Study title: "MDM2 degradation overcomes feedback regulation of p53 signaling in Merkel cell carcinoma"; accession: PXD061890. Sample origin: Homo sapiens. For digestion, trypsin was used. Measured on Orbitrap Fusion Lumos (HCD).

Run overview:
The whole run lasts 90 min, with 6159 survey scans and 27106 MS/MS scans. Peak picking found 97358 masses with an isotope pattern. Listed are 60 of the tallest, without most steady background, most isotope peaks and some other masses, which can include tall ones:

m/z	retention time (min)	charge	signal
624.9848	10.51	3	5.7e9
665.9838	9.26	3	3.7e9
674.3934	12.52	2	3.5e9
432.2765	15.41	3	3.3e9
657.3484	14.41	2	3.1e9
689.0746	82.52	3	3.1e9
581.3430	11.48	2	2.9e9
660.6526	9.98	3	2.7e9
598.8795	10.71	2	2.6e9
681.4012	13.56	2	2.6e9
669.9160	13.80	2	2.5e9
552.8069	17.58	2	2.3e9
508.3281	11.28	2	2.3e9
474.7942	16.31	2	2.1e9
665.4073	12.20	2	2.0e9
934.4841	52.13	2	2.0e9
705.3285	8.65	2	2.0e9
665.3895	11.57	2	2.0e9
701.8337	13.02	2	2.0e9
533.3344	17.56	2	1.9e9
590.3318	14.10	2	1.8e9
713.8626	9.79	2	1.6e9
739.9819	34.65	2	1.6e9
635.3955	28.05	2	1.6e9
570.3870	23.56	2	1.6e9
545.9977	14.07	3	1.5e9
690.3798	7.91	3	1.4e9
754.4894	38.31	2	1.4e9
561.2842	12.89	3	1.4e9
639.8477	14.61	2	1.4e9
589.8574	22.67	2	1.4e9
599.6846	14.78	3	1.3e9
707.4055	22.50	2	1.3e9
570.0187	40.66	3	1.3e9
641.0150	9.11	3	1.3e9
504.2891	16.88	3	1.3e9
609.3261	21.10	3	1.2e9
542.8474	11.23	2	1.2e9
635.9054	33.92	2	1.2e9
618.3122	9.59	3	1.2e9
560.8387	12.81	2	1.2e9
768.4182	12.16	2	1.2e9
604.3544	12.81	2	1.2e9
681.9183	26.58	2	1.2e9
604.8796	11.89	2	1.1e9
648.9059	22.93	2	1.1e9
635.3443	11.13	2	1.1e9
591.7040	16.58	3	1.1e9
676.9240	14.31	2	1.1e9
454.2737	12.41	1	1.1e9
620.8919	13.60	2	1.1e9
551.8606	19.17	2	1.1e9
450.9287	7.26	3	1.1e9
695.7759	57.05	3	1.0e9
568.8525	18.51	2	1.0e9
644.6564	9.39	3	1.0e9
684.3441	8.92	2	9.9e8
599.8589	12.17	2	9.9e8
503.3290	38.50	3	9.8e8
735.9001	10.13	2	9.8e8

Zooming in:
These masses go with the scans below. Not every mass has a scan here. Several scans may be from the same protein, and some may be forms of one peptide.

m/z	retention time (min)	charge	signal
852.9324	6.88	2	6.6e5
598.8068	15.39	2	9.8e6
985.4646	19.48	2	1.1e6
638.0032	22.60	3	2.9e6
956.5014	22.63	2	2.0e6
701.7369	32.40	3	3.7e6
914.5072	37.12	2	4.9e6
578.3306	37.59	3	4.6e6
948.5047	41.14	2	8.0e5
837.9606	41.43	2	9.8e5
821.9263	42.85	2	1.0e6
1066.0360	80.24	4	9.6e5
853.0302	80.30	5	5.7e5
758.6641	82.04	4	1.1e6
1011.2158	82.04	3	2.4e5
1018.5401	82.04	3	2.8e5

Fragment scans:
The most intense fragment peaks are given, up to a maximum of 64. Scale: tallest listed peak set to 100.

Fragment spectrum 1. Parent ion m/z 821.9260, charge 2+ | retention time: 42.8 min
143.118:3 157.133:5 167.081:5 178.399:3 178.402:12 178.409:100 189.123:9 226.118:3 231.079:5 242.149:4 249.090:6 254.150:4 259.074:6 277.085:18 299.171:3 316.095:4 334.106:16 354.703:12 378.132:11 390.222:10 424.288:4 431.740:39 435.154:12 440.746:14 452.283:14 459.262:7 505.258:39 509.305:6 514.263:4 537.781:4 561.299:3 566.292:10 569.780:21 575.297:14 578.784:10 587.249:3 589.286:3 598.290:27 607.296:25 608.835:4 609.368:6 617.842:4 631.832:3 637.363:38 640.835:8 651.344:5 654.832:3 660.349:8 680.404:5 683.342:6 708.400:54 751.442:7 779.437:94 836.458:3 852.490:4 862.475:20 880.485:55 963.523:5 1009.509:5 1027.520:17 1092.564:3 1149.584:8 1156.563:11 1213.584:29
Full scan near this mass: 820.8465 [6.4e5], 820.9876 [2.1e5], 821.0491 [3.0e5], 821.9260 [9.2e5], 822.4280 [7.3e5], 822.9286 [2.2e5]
Fragment assignments:
ion	m/z
y2	189.123
y3-H2O	242.149
y4-H2O	299.171
int(M[Oxidation]EG-H2O)	316.095
int(M[Oxidation]EG)	334.106
int(TM[Oxidation]E)	378.132
a1	424.288
int(TM[Oxidation]EG)	435.154
b1	452.283
b2	509.305
a3	609.368
b3	637.363
a4	680.404
b4	708.400
a5	751.442
b5	779.437
a6	852.490
b6-H2O	862.475
b6	880.485
b7-CH4SO	963.523
b7-H2O	1009.509
b7	1027.520
b8-CH4SO	1092.564
b9-CH4SO	1149.584
b8	1156.563
b9	1213.584
Proposed sequence: [TMTpro]-FGQAATM[Oxidation]EGIGAIG
Probability correct: 99%
Close rivals: n/a
From: Non-POU domain-containing octamer-binding protein (NONO, Q15233)

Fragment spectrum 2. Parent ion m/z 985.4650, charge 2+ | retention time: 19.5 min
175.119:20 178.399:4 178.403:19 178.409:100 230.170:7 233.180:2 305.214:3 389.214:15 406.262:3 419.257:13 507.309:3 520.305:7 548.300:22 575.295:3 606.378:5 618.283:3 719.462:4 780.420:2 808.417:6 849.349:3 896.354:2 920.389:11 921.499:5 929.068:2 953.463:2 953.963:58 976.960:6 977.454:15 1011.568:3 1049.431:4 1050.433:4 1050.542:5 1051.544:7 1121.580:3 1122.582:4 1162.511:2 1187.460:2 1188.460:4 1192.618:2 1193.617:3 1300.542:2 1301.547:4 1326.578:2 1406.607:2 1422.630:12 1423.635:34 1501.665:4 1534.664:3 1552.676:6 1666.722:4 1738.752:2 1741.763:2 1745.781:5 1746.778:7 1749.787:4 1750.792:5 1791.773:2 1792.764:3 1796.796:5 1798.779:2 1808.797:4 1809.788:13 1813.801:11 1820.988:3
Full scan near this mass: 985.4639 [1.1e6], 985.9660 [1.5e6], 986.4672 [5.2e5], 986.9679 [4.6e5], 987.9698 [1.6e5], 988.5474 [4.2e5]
Fragment assignments:
ion	m/z
y1	175.119
whole tag	305.214
y3	389.214
b1	419.257
a2	520.305
b2	548.300
y5	618.283
a4	780.420
b4	808.417
y7	849.349
y8	920.389
b5	921.499
precursor-NH3 2+	976.960
y9	1049.431
y9 iso1	1050.433
b6	1050.542
b7	1121.580
y10	1162.511
b8	1192.618
y12	1422.630
Proposed sequence: [TMTpro]-NEPYLEAAC[Carbamidomethyl]NDVDR
Probability correct: 99%
Close rivals: n/a
From: Protein DENND6A (DENND6A, Q8IWF6)

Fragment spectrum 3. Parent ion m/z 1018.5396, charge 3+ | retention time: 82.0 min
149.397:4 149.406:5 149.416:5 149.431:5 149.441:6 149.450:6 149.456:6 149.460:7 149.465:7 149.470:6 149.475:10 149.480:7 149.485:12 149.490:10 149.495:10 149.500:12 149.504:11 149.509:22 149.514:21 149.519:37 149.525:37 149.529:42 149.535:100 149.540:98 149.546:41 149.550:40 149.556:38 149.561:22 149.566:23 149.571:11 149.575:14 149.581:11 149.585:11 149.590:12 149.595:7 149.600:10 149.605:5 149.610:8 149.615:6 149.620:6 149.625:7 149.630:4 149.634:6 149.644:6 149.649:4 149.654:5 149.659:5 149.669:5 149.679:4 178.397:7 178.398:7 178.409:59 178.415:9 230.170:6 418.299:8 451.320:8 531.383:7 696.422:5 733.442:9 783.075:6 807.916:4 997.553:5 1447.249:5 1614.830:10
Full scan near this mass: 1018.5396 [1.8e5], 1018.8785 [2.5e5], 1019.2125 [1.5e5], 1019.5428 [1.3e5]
Fragment assignments: -
Proposed sequence: no reliable match

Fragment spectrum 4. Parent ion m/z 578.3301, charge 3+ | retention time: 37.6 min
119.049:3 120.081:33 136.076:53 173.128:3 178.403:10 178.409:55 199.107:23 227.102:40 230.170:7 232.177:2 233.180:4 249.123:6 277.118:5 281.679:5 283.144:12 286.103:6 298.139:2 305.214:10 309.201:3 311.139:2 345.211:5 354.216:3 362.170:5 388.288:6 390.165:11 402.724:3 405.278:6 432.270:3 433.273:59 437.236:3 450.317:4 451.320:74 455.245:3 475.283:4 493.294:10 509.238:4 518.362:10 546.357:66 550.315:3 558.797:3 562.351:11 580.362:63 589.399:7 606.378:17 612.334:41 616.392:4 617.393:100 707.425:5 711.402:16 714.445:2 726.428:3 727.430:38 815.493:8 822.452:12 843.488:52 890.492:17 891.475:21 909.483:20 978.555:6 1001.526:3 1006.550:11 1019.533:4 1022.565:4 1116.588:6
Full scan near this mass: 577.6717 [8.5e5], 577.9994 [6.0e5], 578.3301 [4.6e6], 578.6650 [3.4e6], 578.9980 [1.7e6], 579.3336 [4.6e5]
Fragment assignments:
ion	m/z
immonium F	120.081
immonium Y	136.076
int(PE-CO)	199.107
int(PE)	227.102
int(FE-CO)	249.123
int(FE)	277.118
y2-H2O 2+	281.679
int(YF-CO)	283.144
int(APE)	298.139
whole tag	305.214
int(YF)	311.139
int(PEY)	390.165
a1	405.278
b1	433.273
y4-NH3 2+	437.236
y1	451.320
a2	518.362
b2	546.357
y6 2+	558.797
y2-H2O	562.351
y2	580.362
a3	589.399
b3	617.393
b4	714.445
y3	727.430
a5	815.493
b5	843.488
y4	890.492
a6	978.555
y5-H2O	1001.526
b6	1006.550
y5	1019.533
y6	1116.588
Proposed sequence: [TMTpro]-QIAPEYFEK[TMTpro]
Probability correct: 99%
Close rivals: n/a
From: Protein DENND6A (DENND6A, Q8IWF6)

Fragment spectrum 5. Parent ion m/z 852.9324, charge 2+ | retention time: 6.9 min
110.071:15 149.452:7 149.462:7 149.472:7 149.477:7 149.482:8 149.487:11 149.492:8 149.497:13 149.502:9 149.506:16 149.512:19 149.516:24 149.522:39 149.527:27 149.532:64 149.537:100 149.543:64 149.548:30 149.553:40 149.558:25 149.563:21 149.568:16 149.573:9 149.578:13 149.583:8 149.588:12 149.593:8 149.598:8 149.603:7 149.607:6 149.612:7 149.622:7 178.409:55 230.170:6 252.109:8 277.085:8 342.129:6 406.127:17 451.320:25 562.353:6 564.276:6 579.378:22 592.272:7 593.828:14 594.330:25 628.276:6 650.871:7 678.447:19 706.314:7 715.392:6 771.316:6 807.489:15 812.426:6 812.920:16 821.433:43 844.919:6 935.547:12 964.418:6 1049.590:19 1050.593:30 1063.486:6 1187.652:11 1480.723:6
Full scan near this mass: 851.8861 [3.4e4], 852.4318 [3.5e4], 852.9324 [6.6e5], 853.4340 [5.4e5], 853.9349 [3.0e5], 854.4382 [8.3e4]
Fragment assignments:
ion	m/z
immonium H	110.071
b2	277.085
b3-CH4SO	342.129
b3	406.127
y1	451.320
y2-NH3	562.353
y2	579.378
b5-CH4SO	592.272
y7 2+	593.828
y3	678.447
b6-CH4SO	706.314
y4	807.489
y5	935.547
y6	1049.590
Proposed sequence: M[Oxidation]EELHNQEVQK[TMTpro]
Probability correct: 99%
Close rivals: n/a
From: Non-POU domain-containing octamer-binding protein (NONO, Q15233)

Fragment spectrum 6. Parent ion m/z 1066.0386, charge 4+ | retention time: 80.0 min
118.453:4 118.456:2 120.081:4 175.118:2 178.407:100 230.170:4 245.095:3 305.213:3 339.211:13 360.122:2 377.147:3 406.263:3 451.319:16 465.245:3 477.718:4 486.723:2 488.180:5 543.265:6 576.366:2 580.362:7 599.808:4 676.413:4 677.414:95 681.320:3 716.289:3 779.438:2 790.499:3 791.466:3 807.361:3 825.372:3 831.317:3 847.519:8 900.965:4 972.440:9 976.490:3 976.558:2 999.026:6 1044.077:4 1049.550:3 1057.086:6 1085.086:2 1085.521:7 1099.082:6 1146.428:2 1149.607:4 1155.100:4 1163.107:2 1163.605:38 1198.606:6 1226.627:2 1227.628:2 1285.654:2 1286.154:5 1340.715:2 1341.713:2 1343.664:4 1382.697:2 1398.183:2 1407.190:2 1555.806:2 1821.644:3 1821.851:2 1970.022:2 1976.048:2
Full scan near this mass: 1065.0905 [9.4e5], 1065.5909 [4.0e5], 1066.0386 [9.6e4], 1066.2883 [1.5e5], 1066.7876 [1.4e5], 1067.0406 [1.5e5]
Fragment assignments:
ion	m/z
immonium F	120.081
int(PM[Oxidation])	245.095
whole tag	305.213
y3 2+	339.211
int(PM[Oxidation]D)	360.122
y1	451.319
b1	465.245
int(PM[Oxidation]DQ)	488.180
y2	580.362
y3	677.414
b3	681.320
int(PM[Oxidation]DQLD)	716.289
y4	790.499
b5-H2O	807.361
b5	825.372
y5	847.519
b13 2+	900.965
b6	972.440
y6	976.558
b15 2+	999.026
b16 2+	1049.550
b7	1085.521
b17 2+	1099.082
b18-NH3 2+	1155.100
b18 2+	1163.605
b8	1198.606
b20 2+	1285.654
b20 2+ iso1	1286.154
b10-H2O	1382.697
b22-H2O 2+	1398.183
b22 2+	1407.190
y13-NH3	1821.851
Proposed sequence: [TMTpro]-C[Carbamidomethyl]SEGSFLLTTFPRPVTVEPM[Oxidation]DQLDDEEGLPEK[TMTpro]
Probability correct: 99%
Close rivals: n/a
From: Non-POU domain-containing octamer-binding protein (NONO, Q15233)

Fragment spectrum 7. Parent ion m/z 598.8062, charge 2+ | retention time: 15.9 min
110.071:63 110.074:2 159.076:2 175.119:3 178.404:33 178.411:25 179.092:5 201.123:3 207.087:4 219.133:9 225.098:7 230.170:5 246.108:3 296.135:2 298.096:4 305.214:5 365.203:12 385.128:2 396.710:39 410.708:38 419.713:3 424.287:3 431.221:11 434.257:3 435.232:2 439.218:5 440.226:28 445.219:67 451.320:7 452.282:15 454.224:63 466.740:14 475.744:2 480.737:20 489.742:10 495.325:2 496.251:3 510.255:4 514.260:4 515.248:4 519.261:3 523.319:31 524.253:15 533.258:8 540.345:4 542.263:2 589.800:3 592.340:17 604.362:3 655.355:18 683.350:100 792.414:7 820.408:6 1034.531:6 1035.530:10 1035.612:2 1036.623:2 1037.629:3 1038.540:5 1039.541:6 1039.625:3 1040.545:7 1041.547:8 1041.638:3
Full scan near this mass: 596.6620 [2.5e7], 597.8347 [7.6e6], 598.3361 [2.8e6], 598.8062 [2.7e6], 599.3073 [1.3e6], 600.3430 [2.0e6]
Fragment assignments:
ion	m/z
immonium H	110.071
int(SA)	159.076
y2-H2O	201.123
int(HS-H2O)	207.087
y2	219.133
int(HS)	225.098
int(SAS)	246.108
int(HSA)	296.135
int(C[Carbamidomethyl]H)	298.096
whole tag	305.214
int(C[Carbamidomethyl]HS)	385.128
b4 2+	410.708
a1	424.287
b5-H2O 2+	445.219
b1	452.282
b5 2+	454.224
b6-H2O 2+	480.737
b6 2+	489.742
a2	495.325
y5-H2O	496.251
y5	514.260
b2	523.319
b7-H2O 2+	524.253
b7 2+	533.258
precursor-H2O 2+	589.800
a3	655.355
b3	683.350
a4	792.414
b4	820.408
Proposed sequence: [TMTpro]-FAC[Carbamidomethyl]HSASL
Probability correct: 99%
Close rivals: n/a
From: Non-POU domain-containing octamer-binding protein (NONO, Q15233)

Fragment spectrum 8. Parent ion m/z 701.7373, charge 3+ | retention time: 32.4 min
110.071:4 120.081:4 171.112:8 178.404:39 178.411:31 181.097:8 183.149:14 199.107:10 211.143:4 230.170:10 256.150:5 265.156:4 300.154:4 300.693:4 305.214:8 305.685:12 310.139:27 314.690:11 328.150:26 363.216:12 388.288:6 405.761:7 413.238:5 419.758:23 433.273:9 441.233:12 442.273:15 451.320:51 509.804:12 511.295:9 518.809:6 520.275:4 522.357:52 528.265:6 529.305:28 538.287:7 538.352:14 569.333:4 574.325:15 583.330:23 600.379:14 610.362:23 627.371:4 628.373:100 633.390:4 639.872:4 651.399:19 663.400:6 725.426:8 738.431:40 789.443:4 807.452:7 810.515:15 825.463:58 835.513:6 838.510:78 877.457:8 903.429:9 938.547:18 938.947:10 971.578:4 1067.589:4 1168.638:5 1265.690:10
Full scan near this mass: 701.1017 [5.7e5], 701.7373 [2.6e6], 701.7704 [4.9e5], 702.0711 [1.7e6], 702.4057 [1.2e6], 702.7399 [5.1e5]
Fragment assignments:
ion	m/z
immonium H	110.071
int(PT-CO)	171.112
int(PT-H2O)	181.097
int(PL-CO)	183.149
int(PT)	199.107
int(PL)	211.143
b2-H2O 2+	256.150
b2 2+	265.156
whole tag	305.214
b3-H2O 2+	305.685
int(PTE-H2O)	310.139
b3 2+	314.690
int(PTE)	328.150
b4 2+	363.216
y5 2+	413.238
b5 2+	419.758
int(LPTE)	441.233
b1	442.273
y1	451.320
b7-H2O 2+	509.804
b2-H2O	511.295
b7 2+	518.809
y2	522.357
int(PTELS)	528.265
b2	529.305
int(PLPTE)	538.287
b8-H2O 2+	574.325
b8 2+	583.330
a3	600.379
b3-H2O	610.362
b3	628.373
y3-H2O	633.390
b9 2+	639.872
y3	651.399
b4	725.426
y4	738.431
y5-H2O	807.452
a5	810.515
y5	825.463
b5	838.510
y6	938.547
y7	1067.589
y8	1168.638
y9	1265.690
Proposed sequence: [TMTpro]-HSVPLPTELSSEAK[TMTpro]
Probability correct: 99%
Close rivals: n/a
From: MICOS complex subunit MIC27 (APOOL, Q6UXV4)

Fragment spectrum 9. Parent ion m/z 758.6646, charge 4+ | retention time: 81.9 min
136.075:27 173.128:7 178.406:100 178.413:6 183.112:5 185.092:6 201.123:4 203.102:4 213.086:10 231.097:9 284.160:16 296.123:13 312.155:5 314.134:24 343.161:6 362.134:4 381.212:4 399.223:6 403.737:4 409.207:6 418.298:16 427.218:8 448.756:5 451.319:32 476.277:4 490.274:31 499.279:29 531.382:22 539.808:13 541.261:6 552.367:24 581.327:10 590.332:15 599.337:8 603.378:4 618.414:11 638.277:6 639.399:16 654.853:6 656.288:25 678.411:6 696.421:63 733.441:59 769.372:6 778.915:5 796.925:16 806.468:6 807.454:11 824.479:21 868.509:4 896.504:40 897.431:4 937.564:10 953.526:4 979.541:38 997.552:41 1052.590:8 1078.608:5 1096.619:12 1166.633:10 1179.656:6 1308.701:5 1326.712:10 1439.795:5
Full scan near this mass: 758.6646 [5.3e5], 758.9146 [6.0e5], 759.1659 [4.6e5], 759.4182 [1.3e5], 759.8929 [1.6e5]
Fragment assignments:
ion	m/z
immonium Y	136.075
int(IS-CO)	173.128
int(IS-H2O)	183.112
int(PD-CO)	185.092
int(IS)	201.123
int(TE-CO)	203.102
int(PD)	213.086
int(TE)	231.097
int(PDT-H2O)	296.123
int(PDT)	314.134
int(IND)	343.161
y5-H2O 2+	403.737
b1	418.298
int(IPDT)	427.218
y1	451.319
b2	531.382
int(PDTIN)	541.261
y2	552.367
b3	618.414
y3	639.399
int(PDTIND)	656.288
y4-H2O	678.411
y4	696.421
b4	733.441
y12 2+	796.925
y5-H2O	806.468
y5-NH3	807.454
y5	824.479
a5	868.509
b5	896.504
y6	937.564
b6-H2O	979.541
b6	997.552
y7	1052.590
b7-H2O	1078.608
b7	1096.619
y8	1166.633
b8-H2O	1179.656
b9-H2O	1308.701
b9	1326.712
b10	1439.795
Proposed sequence: [TMTpro]-LISDYTVTEIPDTINDLQGSTK[TMTpro]
Probability correct: 99%
Close rivals: n/a
From: Germinal-center associated nuclear protein (MCM3AP, O60318)

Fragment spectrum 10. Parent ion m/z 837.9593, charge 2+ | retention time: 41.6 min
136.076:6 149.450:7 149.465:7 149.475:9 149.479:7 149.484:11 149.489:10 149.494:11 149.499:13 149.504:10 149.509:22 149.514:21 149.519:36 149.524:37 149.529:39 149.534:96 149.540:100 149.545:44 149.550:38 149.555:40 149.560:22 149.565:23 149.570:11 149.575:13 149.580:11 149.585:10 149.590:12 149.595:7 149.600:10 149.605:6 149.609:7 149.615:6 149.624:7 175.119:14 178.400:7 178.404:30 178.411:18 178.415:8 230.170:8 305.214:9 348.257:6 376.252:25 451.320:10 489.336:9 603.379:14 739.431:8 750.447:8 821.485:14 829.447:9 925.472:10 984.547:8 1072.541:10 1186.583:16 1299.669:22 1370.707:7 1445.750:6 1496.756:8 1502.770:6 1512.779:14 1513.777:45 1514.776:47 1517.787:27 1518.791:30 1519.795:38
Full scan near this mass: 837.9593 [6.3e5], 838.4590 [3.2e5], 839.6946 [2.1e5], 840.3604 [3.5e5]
Fragment assignments:
ion	m/z
immonium Y	136.076
y1	175.119
whole tag	305.214
a1	348.257
b1	376.252
b2	489.336
b3	603.379
b4	750.447
b5	821.485
precursor-NH3 2+	829.447
y8	925.472
b6	984.547
y9	1072.541
y10	1186.583
y11	1299.669
Proposed sequence: [TMTpro]-ALNFAYTVSTQR
Probability correct: 90%
Close rivals: n/a
From: Germinal-center associated nuclear protein (MCM3AP, O60318)

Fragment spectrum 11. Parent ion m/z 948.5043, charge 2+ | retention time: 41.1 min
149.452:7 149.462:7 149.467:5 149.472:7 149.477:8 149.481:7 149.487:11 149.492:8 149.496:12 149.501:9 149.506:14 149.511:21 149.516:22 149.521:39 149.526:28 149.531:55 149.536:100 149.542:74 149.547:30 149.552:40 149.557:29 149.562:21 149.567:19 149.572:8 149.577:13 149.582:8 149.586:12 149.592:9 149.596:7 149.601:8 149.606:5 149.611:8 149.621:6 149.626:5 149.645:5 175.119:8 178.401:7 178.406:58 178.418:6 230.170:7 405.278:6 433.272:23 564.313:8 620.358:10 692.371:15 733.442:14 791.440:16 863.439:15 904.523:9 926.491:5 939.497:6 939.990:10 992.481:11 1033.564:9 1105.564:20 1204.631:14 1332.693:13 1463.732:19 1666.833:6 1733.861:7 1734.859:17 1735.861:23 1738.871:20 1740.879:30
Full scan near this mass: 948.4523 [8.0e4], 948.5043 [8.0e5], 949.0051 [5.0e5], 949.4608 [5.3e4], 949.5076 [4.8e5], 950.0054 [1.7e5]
Fragment assignments:
ion	m/z
y1	175.119
a1	405.278
b1	433.272
b2	564.313
b3	692.371
b4	791.440
y8	863.439
b5	904.523
precursor-H2O 2+	939.497
precursor-NH3 2+	939.990
y9	992.481
b6	1033.564
y10	1105.564
y11	1204.631
y12	1332.693
y13	1463.732
Proposed sequence: [TMTpro]-QMQVLETC[Carbamidomethyl]VATVGR
Probability correct: 99%
Close rivals: n/a
From: Large ribosomal subunit protein uL2m (MRPL2, Q5T653)

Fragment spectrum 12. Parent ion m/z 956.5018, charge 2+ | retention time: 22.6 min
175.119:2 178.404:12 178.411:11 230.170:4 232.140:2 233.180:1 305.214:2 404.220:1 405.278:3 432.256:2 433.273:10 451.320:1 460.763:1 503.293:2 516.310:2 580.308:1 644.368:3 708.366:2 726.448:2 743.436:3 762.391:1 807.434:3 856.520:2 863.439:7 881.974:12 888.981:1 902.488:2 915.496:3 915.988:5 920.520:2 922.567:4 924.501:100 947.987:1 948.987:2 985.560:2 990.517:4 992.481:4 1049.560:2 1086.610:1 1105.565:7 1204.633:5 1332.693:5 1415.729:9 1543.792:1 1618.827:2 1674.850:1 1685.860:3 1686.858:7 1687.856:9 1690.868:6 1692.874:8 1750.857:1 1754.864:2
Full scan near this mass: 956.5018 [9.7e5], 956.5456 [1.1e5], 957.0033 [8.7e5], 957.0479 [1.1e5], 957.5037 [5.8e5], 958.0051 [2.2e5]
Compared with scan 11, this peptide measures about 16.00 Da heavier. Shared peaks include scan 11's b1, y1, y8, y9, y10, y11 and y12. Moved by the same mass: that scan's b2 to 580.308, b3 to 708.366, b4 to 807.434, b5 to 920.520, b6 to 1049.560.
Fragment assignments:
ion	m/z
y1	175.119
y2	232.140
whole tag	305.214
a1	405.278
y4	432.256
b1	433.273
y5	503.293
b2-CH4SO	516.310
b2	580.308
b3-CH4SO	644.368
b3	708.366
b4-CH4SO	743.436
y7	762.391
b4	807.434
b5-CH4SO	856.520
y8	863.439
b5	920.520
precursor-CH4SO 2+	924.501
precursor-NH3 2+	947.987
b6-CH4SO	985.560
y9	992.481
b6	1049.560
b7-CH4SO	1086.610
y10	1105.565
y11	1204.633
y12	1332.693
y13-CH4SO	1415.729
Proposed sequence: [TMTpro]-QM[Oxidation]QVLETC[Carbamidomethyl]VATVGR
Probability correct: 99%
Close rivals: n/a
From: Large ribosomal subunit protein uL2m (MRPL2, Q5T653)

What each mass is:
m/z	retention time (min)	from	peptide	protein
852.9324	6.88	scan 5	M[Oxidation]EELHNQEVQK[TMTpro]	NONO
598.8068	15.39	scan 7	[TMTpro]-FAC[Carbamidomethyl]HSASL	NONO
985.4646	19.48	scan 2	[TMTpro]-NEPYLEAAC[Carbamidomethyl]NDVDR	DENND6A
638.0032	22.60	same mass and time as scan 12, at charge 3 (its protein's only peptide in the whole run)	[TMTpro]-QM[Oxidation]QVLETC[Carbamidomethyl]VATVGR	MRPL2 (rests on one peptide)
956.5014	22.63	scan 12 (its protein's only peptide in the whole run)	[TMTpro]-QM[Oxidation]QVLETC[Carbamidomethyl]VATVGR	MRPL2 (rests on one peptide)
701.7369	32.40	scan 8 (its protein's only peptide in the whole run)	[TMTpro]-HSVPLPTELSSEAK[TMTpro]	APOOL (rests on one peptide)
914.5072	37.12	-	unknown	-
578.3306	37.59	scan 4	[TMTpro]-QIAPEYFEK[TMTpro]	DENND6A
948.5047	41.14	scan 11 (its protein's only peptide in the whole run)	[TMTpro]-QMQVLETC[Carbamidomethyl]VATVGR	MRPL2 (rests on one peptide)
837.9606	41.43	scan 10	[TMTpro]-ALNFAYTVSTQR	MCM3AP
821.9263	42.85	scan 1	[TMTpro]-FGQAATM[Oxidation]EGIGAIG	NONO
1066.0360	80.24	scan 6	[TMTpro]-C[Carbamidomethyl]SEGSFLLTTFPRPVTVEPM[Oxidation]DQLDDEEGLPEK[TMTpro]	NONO
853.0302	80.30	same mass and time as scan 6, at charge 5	[TMTpro]-C[Carbamidomethyl]SEGSFLLTTFPRPVTVEPM[Oxidation]DQLDDEEGLPEK[TMTpro]	NONO
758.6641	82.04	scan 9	[TMTpro]-LISDYTVTEIPDTINDLQGSTK[TMTpro]	MCM3AP
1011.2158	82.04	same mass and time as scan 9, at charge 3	[TMTpro]-LISDYTVTEIPDTINDLQGSTK[TMTpro]	MCM3AP
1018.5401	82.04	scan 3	unknown	-

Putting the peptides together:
- Scans 1, 5, 6 and 7: 4 peptides of Non-POU domain-containing octamer-binding protein (NONO, Q15233). These scans cover residues 143-150, 208-239, 326-336 and 435-448 of its 471 residues.
- Scans 2 and 4: 2 peptides of Protein DENND6A (DENND6A, Q8IWF6). These scans cover residues 191-213 of its 608 residues.
- Scans 9 and 10: 2 peptides of Germinal-center associated nuclear protein (MCM3AP, O60318). These scans cover residues 884-895 and 1528-1549 of its 1980 residues.